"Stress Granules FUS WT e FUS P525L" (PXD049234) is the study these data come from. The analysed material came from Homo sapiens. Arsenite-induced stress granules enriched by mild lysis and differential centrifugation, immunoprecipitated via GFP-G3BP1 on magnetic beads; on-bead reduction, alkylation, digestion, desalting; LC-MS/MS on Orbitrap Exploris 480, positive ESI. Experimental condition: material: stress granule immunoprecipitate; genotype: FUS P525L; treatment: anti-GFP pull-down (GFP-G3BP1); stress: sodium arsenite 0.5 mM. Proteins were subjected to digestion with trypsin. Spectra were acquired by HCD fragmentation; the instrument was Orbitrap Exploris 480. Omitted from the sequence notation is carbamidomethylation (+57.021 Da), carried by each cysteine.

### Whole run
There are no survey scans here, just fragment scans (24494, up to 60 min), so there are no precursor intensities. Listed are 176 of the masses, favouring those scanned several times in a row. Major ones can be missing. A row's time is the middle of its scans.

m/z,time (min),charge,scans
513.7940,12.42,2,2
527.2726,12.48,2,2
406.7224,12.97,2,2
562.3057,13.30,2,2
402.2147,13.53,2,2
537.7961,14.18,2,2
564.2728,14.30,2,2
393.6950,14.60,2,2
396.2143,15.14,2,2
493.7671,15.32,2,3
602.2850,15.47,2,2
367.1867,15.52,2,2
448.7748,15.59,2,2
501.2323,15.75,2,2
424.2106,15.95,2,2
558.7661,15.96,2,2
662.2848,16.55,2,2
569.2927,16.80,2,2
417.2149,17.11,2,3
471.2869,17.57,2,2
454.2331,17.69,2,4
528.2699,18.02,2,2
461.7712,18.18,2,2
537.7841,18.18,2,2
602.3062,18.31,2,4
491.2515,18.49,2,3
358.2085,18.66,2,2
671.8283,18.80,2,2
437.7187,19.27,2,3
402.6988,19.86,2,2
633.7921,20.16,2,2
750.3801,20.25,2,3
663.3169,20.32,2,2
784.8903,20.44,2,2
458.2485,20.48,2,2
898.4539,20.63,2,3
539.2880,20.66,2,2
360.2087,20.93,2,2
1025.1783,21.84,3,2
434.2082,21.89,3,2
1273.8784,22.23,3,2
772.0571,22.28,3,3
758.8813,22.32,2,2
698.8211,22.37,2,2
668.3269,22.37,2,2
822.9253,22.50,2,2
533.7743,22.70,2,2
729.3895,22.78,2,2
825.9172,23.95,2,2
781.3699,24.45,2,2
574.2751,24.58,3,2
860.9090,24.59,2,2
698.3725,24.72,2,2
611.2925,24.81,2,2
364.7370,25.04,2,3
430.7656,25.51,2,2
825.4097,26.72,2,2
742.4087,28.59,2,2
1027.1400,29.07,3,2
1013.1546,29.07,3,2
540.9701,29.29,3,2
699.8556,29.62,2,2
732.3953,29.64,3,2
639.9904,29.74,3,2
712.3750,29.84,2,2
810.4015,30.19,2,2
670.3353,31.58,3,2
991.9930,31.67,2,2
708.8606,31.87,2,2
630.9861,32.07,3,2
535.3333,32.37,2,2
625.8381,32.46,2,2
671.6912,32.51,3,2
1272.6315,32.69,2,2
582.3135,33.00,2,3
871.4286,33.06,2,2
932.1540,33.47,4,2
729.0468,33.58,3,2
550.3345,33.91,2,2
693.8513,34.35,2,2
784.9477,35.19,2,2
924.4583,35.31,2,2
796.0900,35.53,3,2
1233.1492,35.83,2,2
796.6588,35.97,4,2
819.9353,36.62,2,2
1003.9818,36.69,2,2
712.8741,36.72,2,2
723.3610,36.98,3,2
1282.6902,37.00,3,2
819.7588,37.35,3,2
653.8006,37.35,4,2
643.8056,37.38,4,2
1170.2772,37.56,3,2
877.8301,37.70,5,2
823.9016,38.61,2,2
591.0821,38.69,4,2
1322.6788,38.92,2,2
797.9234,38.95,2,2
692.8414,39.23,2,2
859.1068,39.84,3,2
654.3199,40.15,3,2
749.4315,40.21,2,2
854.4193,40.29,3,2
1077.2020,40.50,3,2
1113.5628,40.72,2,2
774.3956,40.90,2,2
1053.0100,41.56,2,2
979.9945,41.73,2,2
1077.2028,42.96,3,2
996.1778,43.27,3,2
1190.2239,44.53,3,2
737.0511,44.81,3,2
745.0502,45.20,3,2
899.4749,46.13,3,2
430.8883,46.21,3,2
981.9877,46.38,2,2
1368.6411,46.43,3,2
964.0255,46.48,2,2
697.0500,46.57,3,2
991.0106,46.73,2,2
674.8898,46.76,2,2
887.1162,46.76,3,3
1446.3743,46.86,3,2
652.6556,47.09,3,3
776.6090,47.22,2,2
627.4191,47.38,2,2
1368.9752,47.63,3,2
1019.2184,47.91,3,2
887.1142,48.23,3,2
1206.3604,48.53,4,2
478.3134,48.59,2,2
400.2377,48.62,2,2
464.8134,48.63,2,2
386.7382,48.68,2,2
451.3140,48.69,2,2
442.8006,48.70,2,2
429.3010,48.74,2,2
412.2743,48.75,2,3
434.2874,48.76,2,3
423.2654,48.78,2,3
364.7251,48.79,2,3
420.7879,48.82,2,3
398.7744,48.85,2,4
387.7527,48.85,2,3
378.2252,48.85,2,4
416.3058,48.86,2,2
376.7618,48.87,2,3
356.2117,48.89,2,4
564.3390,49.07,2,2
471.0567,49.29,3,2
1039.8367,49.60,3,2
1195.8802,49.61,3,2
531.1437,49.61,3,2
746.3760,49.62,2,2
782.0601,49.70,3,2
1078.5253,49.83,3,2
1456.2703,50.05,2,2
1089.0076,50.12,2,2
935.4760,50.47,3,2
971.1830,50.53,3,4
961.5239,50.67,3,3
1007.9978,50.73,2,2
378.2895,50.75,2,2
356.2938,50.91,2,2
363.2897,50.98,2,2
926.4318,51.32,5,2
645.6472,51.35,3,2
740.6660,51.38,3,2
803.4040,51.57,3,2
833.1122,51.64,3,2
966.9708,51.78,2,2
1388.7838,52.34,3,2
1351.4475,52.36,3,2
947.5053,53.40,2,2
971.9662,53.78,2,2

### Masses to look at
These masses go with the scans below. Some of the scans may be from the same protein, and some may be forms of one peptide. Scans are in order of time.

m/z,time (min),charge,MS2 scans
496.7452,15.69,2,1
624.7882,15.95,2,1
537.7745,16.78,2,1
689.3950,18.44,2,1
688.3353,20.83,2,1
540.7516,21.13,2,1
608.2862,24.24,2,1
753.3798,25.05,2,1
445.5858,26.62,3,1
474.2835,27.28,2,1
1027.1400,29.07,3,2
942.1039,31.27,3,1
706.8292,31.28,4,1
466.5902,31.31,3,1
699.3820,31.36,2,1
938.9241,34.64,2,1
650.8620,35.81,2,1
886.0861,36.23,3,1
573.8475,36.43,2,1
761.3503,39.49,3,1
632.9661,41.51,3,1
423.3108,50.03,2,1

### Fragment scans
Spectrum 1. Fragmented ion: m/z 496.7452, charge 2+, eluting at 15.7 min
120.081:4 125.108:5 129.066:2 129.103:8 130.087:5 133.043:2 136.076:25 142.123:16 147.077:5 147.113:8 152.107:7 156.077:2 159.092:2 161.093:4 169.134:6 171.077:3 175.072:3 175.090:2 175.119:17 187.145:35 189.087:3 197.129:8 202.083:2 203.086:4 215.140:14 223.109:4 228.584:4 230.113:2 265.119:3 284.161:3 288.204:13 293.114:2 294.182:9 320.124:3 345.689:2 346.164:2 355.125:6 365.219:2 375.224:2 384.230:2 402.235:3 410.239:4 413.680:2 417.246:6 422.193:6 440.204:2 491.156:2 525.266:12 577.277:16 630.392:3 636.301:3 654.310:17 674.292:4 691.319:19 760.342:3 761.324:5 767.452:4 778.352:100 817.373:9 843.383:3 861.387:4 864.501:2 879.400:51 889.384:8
Top hit: LTSNCEIR (confidence 0.99)
Protein: Centrosomal protein of 192 kDa (CEP192, Q8TEP8)
Peaks accounted for: 175.119: y1 +R, 288.204: y2 +I, 417.246: y3 +E, 577.277: y4 +C, 691.319: y5 +N, 346.164: y5++, 778.352: y6 +S, 879.400: y7 +T, 440.204: y7++, 215.140: b2 +LT, 674.292: y5-NH3, 760.342: y6-H2O, 761.324: y6-NH3, 861.387: y7-H2O, 197.129: b2-H2O, 284.161: b3-H2O, 187.145: a2, 161.093: internal TS-CO, 171.077: internal TS-H2O, 189.087: internal TS, 202.083: internal SN, 491.156: internal SNCE, 133.043: immonium C(cam)

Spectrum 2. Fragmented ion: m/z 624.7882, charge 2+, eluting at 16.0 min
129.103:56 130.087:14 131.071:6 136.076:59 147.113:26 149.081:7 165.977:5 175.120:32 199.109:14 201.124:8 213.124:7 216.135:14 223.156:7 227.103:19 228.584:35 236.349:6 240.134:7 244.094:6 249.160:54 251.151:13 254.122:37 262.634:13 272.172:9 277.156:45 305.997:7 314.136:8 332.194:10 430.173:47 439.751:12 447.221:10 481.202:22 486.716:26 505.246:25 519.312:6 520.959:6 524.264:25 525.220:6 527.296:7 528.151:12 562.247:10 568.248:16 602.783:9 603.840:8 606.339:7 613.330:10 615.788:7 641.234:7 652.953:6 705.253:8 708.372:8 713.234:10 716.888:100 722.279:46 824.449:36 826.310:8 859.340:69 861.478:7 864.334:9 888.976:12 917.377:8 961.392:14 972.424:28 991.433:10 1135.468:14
Top hit: IYIHCDDGQK (confidence 0.99)
Protein: Centrosomal protein of 192 kDa (CEP192, Q8TEP8)
Peaks accounted for: 147.113: y1 +K, 332.194: y3 +GQ, 447.221: y4 +D, 562.247: y5 +D, 722.279: y6 +C, 859.340: y7 +H, 430.173: y7++, 972.424: y8 +I, 486.716: y8++, 568.248: y9++ +Y, 277.156: b2 +IY, 527.296: b4 +IH, 917.377: b7 +CDD, 129.103: y1-H2O, 130.087: y1-NH3, 705.253: y6-NH3, 249.160: a2, 615.788: precursor-H2O++, 223.156: internal IH-CO, 251.151: internal IH, 528.151: internal HCDD, 136.076: immonium Y

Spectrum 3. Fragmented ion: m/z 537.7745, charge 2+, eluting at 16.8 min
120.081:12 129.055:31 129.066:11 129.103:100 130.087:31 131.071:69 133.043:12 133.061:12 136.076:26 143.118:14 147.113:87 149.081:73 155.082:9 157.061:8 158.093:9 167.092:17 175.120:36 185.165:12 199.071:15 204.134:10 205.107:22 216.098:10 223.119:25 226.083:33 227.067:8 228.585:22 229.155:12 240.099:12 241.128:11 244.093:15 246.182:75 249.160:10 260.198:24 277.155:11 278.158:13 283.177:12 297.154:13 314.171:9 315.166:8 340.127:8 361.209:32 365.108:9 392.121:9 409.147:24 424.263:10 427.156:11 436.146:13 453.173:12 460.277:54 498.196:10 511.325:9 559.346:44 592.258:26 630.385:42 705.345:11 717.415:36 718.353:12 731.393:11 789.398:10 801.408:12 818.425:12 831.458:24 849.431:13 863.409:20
Top hit: ENNSAVVDVK (confidence 0.99)
Protein: Centrosomal protein of 192 kDa (CEP192, Q8TEP8)
Peaks accounted for: 147.113: y1 +K, 246.182: y2 +V, 361.209: y3 +D, 460.277: y4 +V, 559.346: y5 +V, 630.385: y6 +A, 717.415: y7 +S, 831.458: y8 +N, 244.093: b2 +EN, 129.103: y1-H2O, 130.087: y1-NH3, 229.155: y2-NH3, 226.083: b2-H2O, 227.067: b2-NH3, 340.127: b3-H2O, 427.156: b4-H2O, 498.196: b5-H2O, 216.098: a2, 314.171: internal VVD

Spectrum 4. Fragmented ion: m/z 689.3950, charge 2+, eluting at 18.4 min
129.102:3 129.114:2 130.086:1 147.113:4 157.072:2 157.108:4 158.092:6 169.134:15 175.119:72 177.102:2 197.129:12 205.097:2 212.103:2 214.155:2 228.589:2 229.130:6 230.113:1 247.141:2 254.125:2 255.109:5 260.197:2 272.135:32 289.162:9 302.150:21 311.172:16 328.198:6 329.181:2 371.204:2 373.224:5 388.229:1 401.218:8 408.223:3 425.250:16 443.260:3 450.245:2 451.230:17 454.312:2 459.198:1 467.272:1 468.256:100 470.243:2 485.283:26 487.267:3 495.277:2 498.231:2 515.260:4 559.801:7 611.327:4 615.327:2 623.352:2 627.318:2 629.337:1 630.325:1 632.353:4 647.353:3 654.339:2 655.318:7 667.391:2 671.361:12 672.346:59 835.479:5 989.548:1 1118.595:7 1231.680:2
Top hit: AIIRPHATEEIK (confidence 0.90)
Protein: Centrosomal protein of 192 kDa (CEP192, Q8TEP8)
Peaks accounted for: 147.113: y1 +K, 260.197: y2 +I, 454.312: b4, 989.548: b9, 495.277: b9++, 1118.595: b10 +E, 559.801: b10++, 1231.680: b11 +I, 129.102: y1-H2O, 130.086: y1-NH3, 129.114: immonium R

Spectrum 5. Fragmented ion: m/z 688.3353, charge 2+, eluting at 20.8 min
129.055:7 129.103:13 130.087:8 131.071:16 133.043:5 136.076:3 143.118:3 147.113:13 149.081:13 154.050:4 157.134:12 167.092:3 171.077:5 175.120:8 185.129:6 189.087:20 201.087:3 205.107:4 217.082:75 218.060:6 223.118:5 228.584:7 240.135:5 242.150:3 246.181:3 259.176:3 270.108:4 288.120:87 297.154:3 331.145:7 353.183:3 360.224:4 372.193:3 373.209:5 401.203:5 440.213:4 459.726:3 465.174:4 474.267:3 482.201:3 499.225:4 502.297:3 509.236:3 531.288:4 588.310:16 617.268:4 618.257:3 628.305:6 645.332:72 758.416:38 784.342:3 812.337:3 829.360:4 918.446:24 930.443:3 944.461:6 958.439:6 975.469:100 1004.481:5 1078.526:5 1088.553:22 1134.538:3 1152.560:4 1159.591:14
Top hit: SEALGCLGGGNNVK (confidence 0.99)
Protein: Centrosomal protein of 192 kDa (CEP192, Q8TEP8)
Peaks accounted for: 147.113: y1 +K, 246.181: y2 +V, 360.224: y3 +N, 474.267: y4 +N, 531.288: y5 +G, 588.310: y6 +G, 645.332: y7 +G, 758.416: y8 +L, 918.446: y9 +C, 459.726: y9++, 975.469: y10 +G, 1088.553: y11 +L, 1159.591: y12 +A, 217.082: b2 +SE, 288.120: b3 +A, 401.203: b4 +L, 618.257: b6 +GC, 129.103: y1-H2O, 130.087: y1-NH3, 628.305: y7-NH3, 958.439: y10-NH3, 270.108: b3-H2O, 440.213: b5-H2O, 189.087: a2, 373.209: a4, 157.134: internal AL-CO, 185.129: internal AL, 201.087: internal EA, 218.060: internal GC, 242.150: internal ALG, 331.145: internal LGC, 133.043: immonium C(cam)

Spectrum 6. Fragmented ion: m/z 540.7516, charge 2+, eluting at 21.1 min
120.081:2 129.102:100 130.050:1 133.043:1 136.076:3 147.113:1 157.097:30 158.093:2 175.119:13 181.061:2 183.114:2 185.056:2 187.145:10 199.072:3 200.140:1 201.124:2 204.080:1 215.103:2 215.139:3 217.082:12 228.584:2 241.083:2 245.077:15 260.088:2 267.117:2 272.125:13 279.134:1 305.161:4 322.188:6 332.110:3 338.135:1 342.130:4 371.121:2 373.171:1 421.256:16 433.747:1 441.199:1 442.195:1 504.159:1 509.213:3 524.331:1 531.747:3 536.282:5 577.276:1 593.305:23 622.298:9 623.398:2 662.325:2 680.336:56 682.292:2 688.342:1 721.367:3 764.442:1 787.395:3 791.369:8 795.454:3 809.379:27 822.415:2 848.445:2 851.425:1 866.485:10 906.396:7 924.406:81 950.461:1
Top hit: GVDESGDVFR (confidence 0.99)
Protein: Centrosomal protein of 192 kDa (CEP192, Q8TEP8)
Peaks accounted for: 175.119: y1 +R, 322.188: y2 +F, 421.256: y3 +V, 536.282: y4 +D, 593.305: y5 +G, 680.336: y6 +S, 809.379: y7 +E, 924.406: y8 +D, 157.097: b2 +GV, 272.125: b3 +D, 158.093: y1-NH3, 305.161: y2-NH3, 662.325: y6-H2O, 791.369: y7-H2O, 129.102: a2, 531.747: precursor-H2O++, 199.072: internal ES-H2O, 215.103: internal VD, 217.082: internal ES, 245.077: internal DE, 260.088: internal SGD, 332.110: internal DES, 120.081: immonium F

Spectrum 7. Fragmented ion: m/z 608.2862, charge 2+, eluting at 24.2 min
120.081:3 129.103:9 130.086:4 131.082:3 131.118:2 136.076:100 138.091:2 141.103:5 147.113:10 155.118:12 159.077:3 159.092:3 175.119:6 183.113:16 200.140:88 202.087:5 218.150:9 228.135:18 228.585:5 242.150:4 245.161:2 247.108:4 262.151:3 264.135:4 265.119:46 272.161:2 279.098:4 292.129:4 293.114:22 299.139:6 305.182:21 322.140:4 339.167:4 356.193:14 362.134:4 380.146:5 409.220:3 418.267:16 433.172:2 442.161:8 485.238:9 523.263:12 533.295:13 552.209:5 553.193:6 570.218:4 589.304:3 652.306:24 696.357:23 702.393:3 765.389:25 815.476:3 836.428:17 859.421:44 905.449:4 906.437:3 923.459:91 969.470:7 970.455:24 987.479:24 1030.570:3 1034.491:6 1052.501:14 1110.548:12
Top hit: YESALENFSR (confidence 0.99)
Protein: Centrosomal protein of 192 kDa (CEP192, Q8TEP8)
Peaks accounted for: 175.119: y1 +R, 262.151: y2 +S, 409.220: y3 +F, 523.263: y4 +N, 652.306: y5 +E, 765.389: y6 +L, 836.428: y7 +A, 923.459: y8 +S, 1052.501: y9 +E, 293.114: b2 +YE, 380.146: b3 +S, 905.449: y8-H2O, 906.437: y8-NH3, 1034.491: y9-H2O, 362.134: b3-H2O, 433.172: b4-H2O, 265.119: a2, 131.082: internal SA-CO, 159.077: internal SA, 272.161: internal SAL, 120.081: immonium F, 136.076: immonium Y

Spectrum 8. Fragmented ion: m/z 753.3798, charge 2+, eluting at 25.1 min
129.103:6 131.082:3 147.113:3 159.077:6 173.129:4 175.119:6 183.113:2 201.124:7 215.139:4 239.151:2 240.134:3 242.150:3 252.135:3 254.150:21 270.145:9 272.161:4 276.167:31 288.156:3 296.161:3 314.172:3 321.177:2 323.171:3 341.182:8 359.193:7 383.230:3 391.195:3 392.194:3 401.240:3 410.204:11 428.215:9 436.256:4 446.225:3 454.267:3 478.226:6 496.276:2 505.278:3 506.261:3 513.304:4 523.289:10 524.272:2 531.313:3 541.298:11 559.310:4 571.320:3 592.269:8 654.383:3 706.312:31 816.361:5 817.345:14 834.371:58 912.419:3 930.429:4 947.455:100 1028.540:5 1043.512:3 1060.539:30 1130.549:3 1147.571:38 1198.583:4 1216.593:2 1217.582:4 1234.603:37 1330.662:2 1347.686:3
Top hit: GTLSSIIQNNSDTR (confidence 0.99)
Protein: Centrosomal protein of 192 kDa (CEP192, Q8TEP8)
Peaks accounted for: 175.119: y1 +R, 276.167: y2 +T, 391.195: y3 +D, 478.226: y4 +S, 592.269: y5 +N, 706.312: y6 +N, 834.371: y7 +Q, 947.455: y8 +I, 1060.539: y9 +I, 1147.571: y10 +S, 1234.603: y11 +S, 1347.686: y12 +L, 159.077: b2 +GT, 272.161: b3 +L, 359.193: b4 +S, 446.225: b5 +S, 559.310: b6 +I, 1028.540: b10, 816.361: y7-H2O, 817.345: y7-NH3, 930.429: y8-NH3, 1043.512: y9-NH3, 1130.549: y10-NH3, 1216.593: y11-H2O, 1217.582: y11-NH3, 1330.662: y12-NH3, 254.150: b3-H2O, 341.182: b4-H2O, 428.215: b5-H2O, 541.298: b6-H2O, 654.383: b7-H2O, 131.082: a2, 531.313: a6, 173.129: internal LS-CO, 183.113: internal LS-H2O, 201.124: internal LS, 215.139: internal TL, 242.150: internal IQ, 270.145: internal LSS-H2O, 288.156: internal LSS, 401.240: internal LSSI

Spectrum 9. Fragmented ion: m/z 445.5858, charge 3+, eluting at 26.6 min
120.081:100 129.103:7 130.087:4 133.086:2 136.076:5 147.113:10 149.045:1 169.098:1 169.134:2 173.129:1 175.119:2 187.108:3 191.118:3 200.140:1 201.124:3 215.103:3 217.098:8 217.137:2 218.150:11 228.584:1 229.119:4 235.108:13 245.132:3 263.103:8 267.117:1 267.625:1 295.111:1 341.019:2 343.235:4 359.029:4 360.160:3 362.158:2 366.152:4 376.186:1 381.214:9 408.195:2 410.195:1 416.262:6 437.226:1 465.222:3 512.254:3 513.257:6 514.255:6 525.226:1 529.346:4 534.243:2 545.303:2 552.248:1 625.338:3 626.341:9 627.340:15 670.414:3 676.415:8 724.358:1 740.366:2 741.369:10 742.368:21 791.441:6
Top hit: HGGNVSLDVLPVK (confidence 0.90)
Protein: Centrosomal protein of 192 kDa (CEP192, Q8TEP8)
Peaks accounted for: 147.113: y1 +K, 343.235: y3 +PV, 670.414: y6 +DVL, 366.152: b4, 465.222: b5 +V, 552.248: b6 +S, 129.103: y1-H2O, 130.087: y1-NH3, 534.243: b6-H2O, 267.625: b6-H2O++, 437.226: a5

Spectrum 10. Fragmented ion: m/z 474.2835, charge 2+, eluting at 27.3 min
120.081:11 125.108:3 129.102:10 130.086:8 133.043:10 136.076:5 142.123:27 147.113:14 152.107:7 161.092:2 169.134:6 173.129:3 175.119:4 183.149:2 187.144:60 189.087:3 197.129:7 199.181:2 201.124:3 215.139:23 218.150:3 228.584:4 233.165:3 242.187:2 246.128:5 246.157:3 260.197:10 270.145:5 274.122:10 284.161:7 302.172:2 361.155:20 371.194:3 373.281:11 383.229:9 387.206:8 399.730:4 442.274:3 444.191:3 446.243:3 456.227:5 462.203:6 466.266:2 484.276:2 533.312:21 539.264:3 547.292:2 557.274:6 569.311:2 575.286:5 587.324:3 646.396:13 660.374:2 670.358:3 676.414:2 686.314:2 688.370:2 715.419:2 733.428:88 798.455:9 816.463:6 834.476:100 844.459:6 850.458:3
Top hit: ITSLCLLK (confidence 0.99)
Protein: Centrosomal protein of 192 kDa (CEP192, Q8TEP8)
Peaks accounted for: 147.113: y1 +K, 260.197: y2 +L, 373.281: y3 +L, 533.312: y4 +C, 646.396: y5 +L, 733.428: y6 +S, 834.476: y7 +T, 215.139: b2 +IT, 302.172: b3 +S, 575.286: b5 +LC, 688.370: b6 +L, 129.102: y1-H2O, 130.086: y1-NH3, 242.187: y2-H2O, 715.419: y6-H2O, 816.463: y7-H2O, 197.129: b2-H2O, 284.161: b3-H2O, 557.274: b5-H2O, 670.358: b6-H2O, 187.144: a2, 547.292: a5, 660.374: a6, 161.092: internal TS-CO, 173.129: internal SL-CO, 189.087: internal TS, 201.124: internal SL, 246.128: internal LC-CO, 274.122: internal LC, 361.155: internal SLC, 387.206: internal LCL, 462.203: internal TSLC, 133.043: immonium C(cam)

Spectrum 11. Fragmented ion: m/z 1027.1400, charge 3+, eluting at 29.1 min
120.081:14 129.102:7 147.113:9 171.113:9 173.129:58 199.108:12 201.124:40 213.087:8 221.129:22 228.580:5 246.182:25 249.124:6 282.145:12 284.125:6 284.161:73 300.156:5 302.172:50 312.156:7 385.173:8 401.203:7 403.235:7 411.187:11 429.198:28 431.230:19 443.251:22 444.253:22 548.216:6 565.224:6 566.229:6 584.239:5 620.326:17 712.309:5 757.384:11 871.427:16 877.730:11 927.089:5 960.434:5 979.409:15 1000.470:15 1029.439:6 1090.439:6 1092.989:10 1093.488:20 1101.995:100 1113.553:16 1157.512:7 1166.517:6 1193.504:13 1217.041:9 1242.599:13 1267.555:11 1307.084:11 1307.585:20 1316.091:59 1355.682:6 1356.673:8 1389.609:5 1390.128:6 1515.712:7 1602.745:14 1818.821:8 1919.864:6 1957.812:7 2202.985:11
Top hit: SITFPTTEPGETSESCLELENHGTTDVK (confidence 0.99)
Protein: Centrosomal protein of 192 kDa (CEP192, Q8TEP8)
Peaks accounted for: 147.113: y1 +K, 246.182: y2 +V, 620.326: y6, 757.384: y7 +H, 871.427: y8 +N, 1000.470: y9 +E, 1113.553: y10 +L, 1242.599: y11 +E, 1355.682: y12 +L, 1515.712: y13 +C, 1602.745: y14 +S, 1818.821: y16 +SE, 1919.864: y17 +T, 960.434: y17++, 2202.985: y20 +PGE, 1101.995: y20++, 1166.517: y21++ +E, 1217.041: y22++ +T, 1267.555: y23++ +T, 1316.091: y24++ +P, 201.124: b2 +SI, 302.172: b3 +T, 129.102: y1-H2O, 1092.989: y20-H2O++, 1093.488: y20-NH3++, 1157.512: y21-H2O++, 1307.084: y24-H2O++, 1307.585: y24-NH3++, 284.161: b3-H2O, 431.230: b4-H2O, 173.129: a2, 171.113: internal PT-CO, 199.108: internal PT, 221.129: internal TF-CO, 249.124: internal TF, 282.145: internal PTT-H2O, 284.125: internal EPG, 300.156: internal PTT, 385.173: internal TEPG, 429.198: internal PTTE, 120.081: immonium F

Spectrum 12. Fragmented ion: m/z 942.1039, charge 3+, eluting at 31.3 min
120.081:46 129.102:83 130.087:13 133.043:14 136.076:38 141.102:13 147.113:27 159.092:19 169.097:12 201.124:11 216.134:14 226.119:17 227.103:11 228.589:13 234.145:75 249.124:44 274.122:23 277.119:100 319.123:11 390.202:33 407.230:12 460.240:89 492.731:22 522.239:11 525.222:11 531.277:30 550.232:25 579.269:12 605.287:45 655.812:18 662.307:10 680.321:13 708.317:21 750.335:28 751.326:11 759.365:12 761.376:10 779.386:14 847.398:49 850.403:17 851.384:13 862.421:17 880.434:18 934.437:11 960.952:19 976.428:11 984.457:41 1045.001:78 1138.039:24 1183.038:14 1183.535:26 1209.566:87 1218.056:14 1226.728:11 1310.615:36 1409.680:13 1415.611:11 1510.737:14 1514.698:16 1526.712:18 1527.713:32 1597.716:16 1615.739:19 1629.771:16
Top hit: FELCWPAHCLTVTPQHGCVAPESK (confidence 0.99)
Protein: Centrosomal protein of 192 kDa (CEP192, Q8TEP8)
Peaks accounted for: 147.113: y1 +K, 234.145: y2 +S, 460.240: y4 +PE, 531.277: y5 +A, 847.398: y8 +GCV, 984.457: y9 +H, 492.731: y9++, 1209.566: y11 +PQ, 605.287: y11++, 1310.615: y12 +T, 655.812: y12++, 1409.680: y13 +V, 1510.737: y14 +T, 960.952: y17++ +HCL, 1045.001: y19++ +PA, 1138.039: y20++ +W, 1218.056: y21++ +C, 277.119: b2 +FE, 390.202: b3 +L, 550.232: b4 +C, 1415.611: b11, 708.317: b11++, 1514.698: b12 +V, 1615.739: b13 +T, 1183.038: b20++, 129.102: y1-H2O, 130.087: y1-NH3, 216.134: y2-H2O, 1597.716: b13-H2O, 249.124: a2, 522.239: a4, 141.102: internal PA-CO, 169.097: internal PA, 201.124: internal TV, 226.119: internal PQ, 227.103: internal PE, 274.122: internal LC, 579.269: internal PAHCL, 680.321: internal PAHCLT, 120.081: immonium F, 133.043: immonium C(cam), 159.092: immonium W, 1183.535: b20++ isotope

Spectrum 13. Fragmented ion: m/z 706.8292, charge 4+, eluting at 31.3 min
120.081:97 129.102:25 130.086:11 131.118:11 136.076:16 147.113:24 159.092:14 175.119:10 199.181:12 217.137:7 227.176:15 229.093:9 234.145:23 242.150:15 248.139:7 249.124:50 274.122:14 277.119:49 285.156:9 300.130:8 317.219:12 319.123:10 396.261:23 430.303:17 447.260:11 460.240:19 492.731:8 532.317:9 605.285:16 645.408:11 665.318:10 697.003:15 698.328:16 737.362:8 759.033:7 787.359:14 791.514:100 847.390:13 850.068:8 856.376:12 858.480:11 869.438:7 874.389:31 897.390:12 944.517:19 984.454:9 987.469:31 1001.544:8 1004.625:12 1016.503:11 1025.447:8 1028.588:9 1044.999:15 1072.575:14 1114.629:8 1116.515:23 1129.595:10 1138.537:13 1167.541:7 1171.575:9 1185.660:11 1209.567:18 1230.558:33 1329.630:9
The same neutral mass as scan 12, in a different charge state and at about the same time. Shared peaks include scan 12's y2, y4, y8, y9, y9++, y11, y11++ and y19++.
Top hit: FELCWPAHCLTVTPQHGCVAPESK (confidence 0.90)
Protein: Centrosomal protein of 192 kDa (CEP192, Q8TEP8)
Peaks accounted for: 147.113: y1 +K, 234.145: y2 +S, 460.240: y4 +PE, 847.390: y8, 984.454: y9 +H, 492.731: y9++, 1209.567: y11 +PQ, 605.285: y11++, 1044.999: y19++, 697.003: y19+++, 759.033: y20+++ +W, 850.068: y22+++ +LC, 277.119: b2 +FE, 129.102: y1-H2O, 130.086: y1-NH3, 987.469: y18-H2O++, 249.124: a2, 120.081: immonium F, 159.092: immonium W
Probably co-isolated: NGLLFTYGVTGSGK, 2+, precursor 707.37. Ions: 285.156: b3, 869.438: y9, 1016.503: y10, 1129.595: y11

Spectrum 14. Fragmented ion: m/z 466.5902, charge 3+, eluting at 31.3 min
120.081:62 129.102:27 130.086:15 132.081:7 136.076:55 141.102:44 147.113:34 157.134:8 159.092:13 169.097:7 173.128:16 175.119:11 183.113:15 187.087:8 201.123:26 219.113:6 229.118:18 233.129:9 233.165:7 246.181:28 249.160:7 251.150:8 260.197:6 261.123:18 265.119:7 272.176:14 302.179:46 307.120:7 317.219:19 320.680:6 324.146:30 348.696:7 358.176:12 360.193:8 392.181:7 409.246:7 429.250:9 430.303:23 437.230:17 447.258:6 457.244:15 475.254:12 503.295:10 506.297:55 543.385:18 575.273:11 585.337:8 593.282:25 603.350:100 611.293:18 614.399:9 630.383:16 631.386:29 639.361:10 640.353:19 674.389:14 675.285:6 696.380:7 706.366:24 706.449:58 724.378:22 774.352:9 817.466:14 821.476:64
Top hit: WHLSSLAPPYVK (confidence 0.99)
Protein: Centrosomal protein of 192 kDa (CEP192, Q8TEP8)
Peaks accounted for: 147.113: y1 +K, 246.181: y2 +V, 409.246: y3 +Y, 506.297: y4 +P, 603.350: y5 +P, 302.179: y5++, 674.389: y6 +A, 324.146: b2 +WH, 437.230: b3 +L, 611.293: b5 +SS, 724.378: b6 +L, 129.102: y1-H2O, 130.086: y1-NH3, 593.282: b5-H2O, 706.366: b6-H2O, 696.380: a6, 141.102: internal AP-CO, 169.097: internal AP, 173.128: internal LS-CO, 183.113: internal LS-H2O, 201.123: internal LS, 233.129: internal PY-CO, 251.150: internal HL, 261.123: internal PY, 358.176: internal PPY, 360.193: internal PYV, 457.244: internal PPYV, 136.076: immonium Y, 159.092: immonium W

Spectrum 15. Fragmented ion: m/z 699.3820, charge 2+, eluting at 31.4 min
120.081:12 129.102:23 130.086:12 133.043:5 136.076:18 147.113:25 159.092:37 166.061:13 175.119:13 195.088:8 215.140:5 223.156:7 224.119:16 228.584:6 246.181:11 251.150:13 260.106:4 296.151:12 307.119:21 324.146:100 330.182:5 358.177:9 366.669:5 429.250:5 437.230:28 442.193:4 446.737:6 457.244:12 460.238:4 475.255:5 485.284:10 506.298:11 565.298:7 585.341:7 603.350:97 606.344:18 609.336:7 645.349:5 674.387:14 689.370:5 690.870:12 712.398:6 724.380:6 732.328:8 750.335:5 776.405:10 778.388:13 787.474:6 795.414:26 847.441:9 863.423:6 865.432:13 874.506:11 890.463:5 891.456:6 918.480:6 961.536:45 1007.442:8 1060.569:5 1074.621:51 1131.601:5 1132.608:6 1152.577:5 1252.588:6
The same neutral mass as scan 14, in a different charge state and at about the same time. Recurring here: scan 14's b2, b3, b6, y1, y2, y4, y5 and y6.
Top hit: WHLSSLAPPYVK (confidence 0.99)
Protein: Centrosomal protein of 192 kDa (CEP192, Q8TEP8)
Peaks accounted for: 147.113: y1 +K, 246.181: y2 +V, 506.298: y4 +PY, 603.350: y5 +P, 674.387: y6 +A, 787.474: y7 +L, 874.506: y8 +S, 961.536: y9 +S, 1074.621: y10 +L, 606.344: y11++ +H, 324.146: b2 +WH, 437.230: b3 +L, 724.380: b6 +SSL, 795.414: b7 +A, 446.737: b8++ +P, 1152.577: b10 +PY, 129.102: y1-H2O, 130.086: y1-NH3, 296.151: a2, 690.870: precursor-NH3++, 223.156: internal HL-CO, 251.150: internal HL, 358.177: internal PPY, 457.244: internal PPYV, 136.076: immonium Y, 159.092: immonium W

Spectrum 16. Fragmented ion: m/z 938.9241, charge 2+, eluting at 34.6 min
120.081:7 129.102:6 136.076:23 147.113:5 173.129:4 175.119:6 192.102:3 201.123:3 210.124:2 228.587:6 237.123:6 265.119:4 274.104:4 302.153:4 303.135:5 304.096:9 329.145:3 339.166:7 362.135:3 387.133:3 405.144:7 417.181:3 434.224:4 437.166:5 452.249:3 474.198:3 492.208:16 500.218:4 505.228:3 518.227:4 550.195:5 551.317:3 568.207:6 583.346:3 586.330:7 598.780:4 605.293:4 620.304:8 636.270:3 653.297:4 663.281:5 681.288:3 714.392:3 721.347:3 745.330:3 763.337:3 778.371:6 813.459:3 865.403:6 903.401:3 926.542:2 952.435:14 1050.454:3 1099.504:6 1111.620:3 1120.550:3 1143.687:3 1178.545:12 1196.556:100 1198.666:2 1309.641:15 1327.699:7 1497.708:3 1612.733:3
Top hit: YTDGMLPFSSGTWGTEK (confidence 0.99)
Protein: Centrosomal protein of 192 kDa (CEP192, Q8TEP8)
Peaks accounted for: 147.113: y1 +K, 434.224: y4 +GTE, 620.304: y5 +W, 721.347: y6 +T, 778.371: y7 +G, 865.403: y8 +S, 952.435: y9 +S, 1099.504: y10 +F, 1196.556: y11 +P, 598.780: y11++, 1309.641: y12 +L, 1497.708: y14 +GM, 1612.733: y15 +D, 265.119: b2 +YT, 437.166: b4 +DG, 568.207: b5 +M, 681.288: b6 +L, 129.102: y1-H2O, 1178.545: y11-H2O, 362.135: b3-H2O, 550.195: b5-H2O, 663.281: b6-H2O, 237.123: a2, 653.297: a6, 274.104: internal TDG, 302.153: internal GML, 304.096: internal DGM, 405.144: internal TDGM, 417.181: internal DGML, 474.198: internal WGTE, 120.081: immonium F, 136.076: immonium Y

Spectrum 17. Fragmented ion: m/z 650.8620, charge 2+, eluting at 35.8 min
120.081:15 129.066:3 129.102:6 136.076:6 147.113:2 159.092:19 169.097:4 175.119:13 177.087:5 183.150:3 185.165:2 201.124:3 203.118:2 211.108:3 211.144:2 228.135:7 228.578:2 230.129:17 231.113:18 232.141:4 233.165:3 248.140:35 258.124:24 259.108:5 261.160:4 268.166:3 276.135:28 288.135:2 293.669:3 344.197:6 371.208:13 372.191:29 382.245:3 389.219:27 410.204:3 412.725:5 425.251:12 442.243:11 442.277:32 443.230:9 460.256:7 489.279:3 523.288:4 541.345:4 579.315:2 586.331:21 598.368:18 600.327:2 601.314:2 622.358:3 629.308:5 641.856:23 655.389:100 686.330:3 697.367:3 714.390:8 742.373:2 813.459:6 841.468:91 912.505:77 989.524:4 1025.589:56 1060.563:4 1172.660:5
Top hit: QFLAWGGVPLGR (confidence 0.99)
Protein: Centrosomal protein of 192 kDa (CEP192, Q8TEP8)
Peaks accounted for: 175.119: y1 +R, 232.141: y2 +G, 442.277: y4 +PL, 541.345: y5 +V, 598.368: y6 +G, 655.389: y7 +G, 841.468: y8 +W, 912.505: y9 +A, 1025.589: y10 +L, 1172.660: y11 +F, 276.135: b2 +QF, 389.219: b3 +L, 460.256: b4 +A, 425.251: y4-NH3, 412.725: y8-NH3++, 258.124: b2-H2O, 259.108: b2-NH3, 371.208: b3-H2O, 372.191: b3-NH3, 442.243: b4-H2O, 443.230: b4-NH3, 629.308: b5-NH3, 686.330: b6-NH3, 742.373: b7-H2O, 248.140: a2, 641.856: precursor-H2O++, 183.150: internal PL-CO, 211.144: internal PL, 233.165: internal FL-CO, 261.160: internal FL, 268.166: internal PLG, 120.081: immonium F, 159.092: immonium W

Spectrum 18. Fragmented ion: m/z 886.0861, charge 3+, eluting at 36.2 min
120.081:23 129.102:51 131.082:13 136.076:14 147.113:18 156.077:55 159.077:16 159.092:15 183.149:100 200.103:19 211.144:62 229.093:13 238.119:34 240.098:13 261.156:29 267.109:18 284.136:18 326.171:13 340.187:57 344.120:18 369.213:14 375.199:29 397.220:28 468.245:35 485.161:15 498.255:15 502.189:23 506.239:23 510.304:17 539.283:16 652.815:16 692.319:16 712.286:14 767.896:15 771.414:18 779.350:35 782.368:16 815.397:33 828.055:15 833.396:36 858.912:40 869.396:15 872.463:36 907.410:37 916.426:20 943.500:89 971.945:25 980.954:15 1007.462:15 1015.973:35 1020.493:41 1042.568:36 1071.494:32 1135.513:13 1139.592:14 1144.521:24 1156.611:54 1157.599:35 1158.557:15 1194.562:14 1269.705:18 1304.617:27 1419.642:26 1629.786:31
Top hit: ASPLEQAQDSPIDFHLQSWMNNK (confidence 0.99)
Protein: Centrosomal protein of 192 kDa (CEP192, Q8TEP8)
Peaks accounted for: 147.113: y1 +K, 261.156: y2 +N, 131.082: y2++, 375.199: y3 +N, 506.239: y4 +M, 692.319: y5 +W, 779.350: y6 +S, 907.410: y7 +Q, 1020.493: y8 +L, 1304.617: y10 +FH, 652.815: y10++, 1419.642: y11 +D, 1629.786: y13 +PI, 815.397: y13++, 858.912: y14++ +S, 916.426: y15++ +D, 1015.973: y17++ +AQ, 1144.521: y19++ +EQ, 833.396: y21+++ +PL, 159.077: b2 +AS, 369.213: b4 +PL, 498.255: b5 +E, 129.102: y1-H2O, 971.945: y16-NH3++, 1007.462: y17-NH3++, 1071.494: y18-NH3++, 1135.513: y19-H2O++, 238.119: b3-H2O, 183.149: internal PL-CO, 200.103: internal QA, 211.144: internal PL, 229.093: internal NN, 326.171: internal PID, 340.187: internal PLE, 468.245: internal PLEQ, 539.283: internal PLEQA, 120.081: immonium F, 159.092: immonium W
Probably co-isolated: ASNNDLNVATNFLLQH, 2+, precursor 885.94. Ions: 156.077: y1, 284.136: y2, 397.220: y3, 502.189: b5, 510.304: y4, 771.414: y6, 872.463: y7, 943.500: y8, 1042.568: y9, 1156.611: y10

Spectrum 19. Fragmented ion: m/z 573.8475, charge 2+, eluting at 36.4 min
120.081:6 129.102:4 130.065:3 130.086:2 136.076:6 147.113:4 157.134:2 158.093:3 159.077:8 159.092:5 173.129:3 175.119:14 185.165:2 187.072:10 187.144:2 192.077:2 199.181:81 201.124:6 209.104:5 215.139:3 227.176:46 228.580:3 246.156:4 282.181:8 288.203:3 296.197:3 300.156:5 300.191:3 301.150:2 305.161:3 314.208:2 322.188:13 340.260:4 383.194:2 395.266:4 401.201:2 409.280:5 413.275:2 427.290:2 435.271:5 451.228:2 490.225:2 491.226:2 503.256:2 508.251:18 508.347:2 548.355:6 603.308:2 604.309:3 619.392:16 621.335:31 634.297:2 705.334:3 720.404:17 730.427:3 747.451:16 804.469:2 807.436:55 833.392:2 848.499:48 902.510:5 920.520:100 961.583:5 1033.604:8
Top hit: IILSVIGEFR (confidence 0.99)
Protein: Centrosomal protein of 192 kDa (CEP192, Q8TEP8)
Peaks accounted for: 175.119: y1 +R, 322.188: y2 +F, 451.228: y3 +E, 508.251: y4 +G, 621.335: y5 +I, 720.404: y6 +V, 807.436: y7 +S, 920.520: y8 +L, 1033.604: y9 +I, 227.176: b2 +II, 340.260: b3 +L, 427.290: b4 +S, 158.093: y1-NH3, 305.161: y2-NH3, 491.226: y4-NH3, 604.309: y5-NH3, 902.510: y8-H2O, 409.280: b4-H2O, 508.347: b5-H2O, 199.181: a2, 173.129: internal LS-CO, 201.124: internal LS, 282.181: internal LSV-H2O, 296.197: internal ILS-H2O, 300.191: internal LSV, 314.208: internal ILS, 413.275: internal ILSV, 120.081: immonium F
Probably co-isolated: DAITQALFLR, 2+, precursor 574.33. Ions: 187.072: b2, 288.203: y2, 300.156: b3, 401.201: b4, 435.271: y3, 548.355: y4, 619.392: y5, 747.451: y6, 848.499: y7, 961.583: y8

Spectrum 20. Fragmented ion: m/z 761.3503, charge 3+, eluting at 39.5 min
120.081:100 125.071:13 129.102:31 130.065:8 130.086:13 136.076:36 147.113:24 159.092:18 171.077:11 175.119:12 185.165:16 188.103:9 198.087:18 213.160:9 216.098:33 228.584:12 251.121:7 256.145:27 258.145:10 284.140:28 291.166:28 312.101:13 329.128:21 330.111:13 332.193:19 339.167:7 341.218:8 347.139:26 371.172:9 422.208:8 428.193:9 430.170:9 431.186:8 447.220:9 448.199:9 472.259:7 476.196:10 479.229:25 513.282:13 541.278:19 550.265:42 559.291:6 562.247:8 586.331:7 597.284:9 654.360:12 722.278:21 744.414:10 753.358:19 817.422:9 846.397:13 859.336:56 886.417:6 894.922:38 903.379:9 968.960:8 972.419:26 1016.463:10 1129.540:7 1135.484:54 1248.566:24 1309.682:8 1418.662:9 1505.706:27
Against scan 2, the neutral mass is about 1033.47 Da heavier. Shared peaks include that scan's y1, y3, y4, y5, y6, y7, y7++ and y8.
Top hit: QSMFPWSGLIYIHCDDGQK (confidence 0.99)
Protein: Centrosomal protein of 192 kDa (CEP192, Q8TEP8)
Peaks accounted for: 147.113: y1 +K, 332.193: y3 +GQ, 447.220: y4 +D, 562.247: y5 +D, 722.278: y6 +C, 859.336: y7 +H, 430.170: y7++, 972.419: y8 +I, 1135.484: y9 +Y, 1248.566: y10 +I, 1418.662: y12 +GL, 1505.706: y13 +S, 753.358: y13++, 846.397: y14++ +W, 894.922: y15++ +P, 216.098: b2 +QS, 347.139: b3 +M, 129.102: y1-H2O, 130.086: y1-NH3, 258.145: y2-NH3, 886.417: y15-NH3++, 198.087: b2-H2O, 329.128: b3-H2O, 330.111: b3-NH3, 476.196: b4-H2O, 903.379: b8-H2O, 1016.463: b9-H2O, 1129.540: b10-H2O, 188.103: a2, 256.145: internal PW-CO, 284.140: internal PW, 371.172: internal PWS, 428.193: internal PWSG, 541.278: internal PWSGL, 654.360: internal PWSGLI, 120.081: immonium F, 136.076: immonium Y, 159.092: immonium W

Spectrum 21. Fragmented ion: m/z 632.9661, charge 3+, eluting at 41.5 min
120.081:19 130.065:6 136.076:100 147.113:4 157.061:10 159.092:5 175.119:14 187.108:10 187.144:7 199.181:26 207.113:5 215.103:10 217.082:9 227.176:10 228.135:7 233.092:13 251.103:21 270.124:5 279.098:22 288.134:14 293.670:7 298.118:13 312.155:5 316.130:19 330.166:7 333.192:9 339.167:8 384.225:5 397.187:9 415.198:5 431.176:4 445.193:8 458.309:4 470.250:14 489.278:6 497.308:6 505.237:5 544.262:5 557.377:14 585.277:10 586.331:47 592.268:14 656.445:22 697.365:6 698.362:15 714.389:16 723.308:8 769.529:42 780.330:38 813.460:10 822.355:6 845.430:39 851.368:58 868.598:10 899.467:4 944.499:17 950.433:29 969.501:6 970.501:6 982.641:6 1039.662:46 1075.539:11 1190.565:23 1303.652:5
Top hit: YDVDTLDMVFLDHWK (confidence 0.99)
Protein: Catechol O-methyltransferase (COMT, P21964)
Peaks accounted for: 147.113: y1 +K, 333.192: y2 +W, 470.250: y3 +H, 585.277: y4 +D, 698.362: y5 +L, 845.430: y6 +F, 944.499: y7 +V, 1075.539: y8 +M, 1190.565: y9 +D, 1303.652: y10 +L, 279.098: b2 +YD, 822.355: b7, 251.103: a2, 312.155: internal DTL-H2O, 330.166: internal DTL, 431.176: internal DVDT, 445.193: internal DTLD, 120.081: immonium F, 136.076: immonium Y, 159.092: immonium W
Probably co-isolated: LLGNVLVVVLAR, 2+, precursor 633.42. Ions: 175.119: y1, 227.176: b2, 458.309: y4, 497.308: b5, 557.377: y5, 656.445: y6, 769.529: y7, 868.598: y8, 982.641: y9, 1039.662: y10

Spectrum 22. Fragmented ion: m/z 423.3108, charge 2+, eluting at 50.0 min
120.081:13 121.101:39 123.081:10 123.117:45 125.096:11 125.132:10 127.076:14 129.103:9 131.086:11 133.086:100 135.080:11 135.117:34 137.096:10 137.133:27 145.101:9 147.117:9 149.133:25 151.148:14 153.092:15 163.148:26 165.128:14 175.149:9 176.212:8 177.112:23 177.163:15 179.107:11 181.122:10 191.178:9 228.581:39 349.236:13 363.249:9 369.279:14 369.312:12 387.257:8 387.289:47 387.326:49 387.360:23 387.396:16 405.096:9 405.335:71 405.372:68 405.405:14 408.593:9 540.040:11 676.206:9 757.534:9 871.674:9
Top hit: not identified

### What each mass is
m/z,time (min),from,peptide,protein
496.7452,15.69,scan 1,LTSNCEIR,CEP192
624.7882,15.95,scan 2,IYIHCDDGQK,CEP192
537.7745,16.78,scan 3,ENNSAVVDVK,CEP192
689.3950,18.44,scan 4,AIIRPHATEEIK,CEP192
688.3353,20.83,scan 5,SEALGCLGGGNNVK,CEP192
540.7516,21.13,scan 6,GVDESGDVFR,CEP192
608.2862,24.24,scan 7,YESALENFSR,CEP192
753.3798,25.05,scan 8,GTLSSIIQNNSDTR,CEP192
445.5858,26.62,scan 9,HGGNVSLDVLPVK,CEP192
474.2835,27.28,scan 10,ITSLCLLK,CEP192
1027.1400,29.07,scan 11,SITFPTTEPGETSESCLELENHGTTDVK,CEP192
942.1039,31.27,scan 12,FELCWPAHCLTVTPQHGCVAPESK,CEP192
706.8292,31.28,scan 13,FELCWPAHCLTVTPQHGCVAPESK,CEP192
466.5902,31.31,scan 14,WHLSSLAPPYVK,CEP192
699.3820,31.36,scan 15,WHLSSLAPPYVK,CEP192
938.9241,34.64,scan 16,YTDGMLPFSSGTWGTEK,CEP192
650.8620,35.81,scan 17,QFLAWGGVPLGR,CEP192
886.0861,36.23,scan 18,ASPLEQAQDSPIDFHLQSWMNNK,CEP192
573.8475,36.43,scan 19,IILSVIGEFR,CEP192
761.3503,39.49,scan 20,QSMFPWSGLIYIHCDDGQK,CEP192
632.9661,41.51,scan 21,YDVDTLDMVFLDHWK,COMT
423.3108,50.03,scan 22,not assigned,-

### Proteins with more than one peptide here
- Scans 1, 2, 3, 4, 5, 6, 7, 8, 9, 10, 11, 12, 13, 14, 15, 16, 17, 18, 19 and 20: 18 peptides of Centrosomal protein of 192 kDa (CEP192, Q8TEP8). These scans cover residues 148-170, 320-336, 589-602, 793-802, 871-880, 915-922, 1102-1115, 1434-1445, 1770-1781, 1824-1831, 2055-2064, 2093-2105, 2165-2188, 2203-2221 and 2278-2327 of its 2537 residues.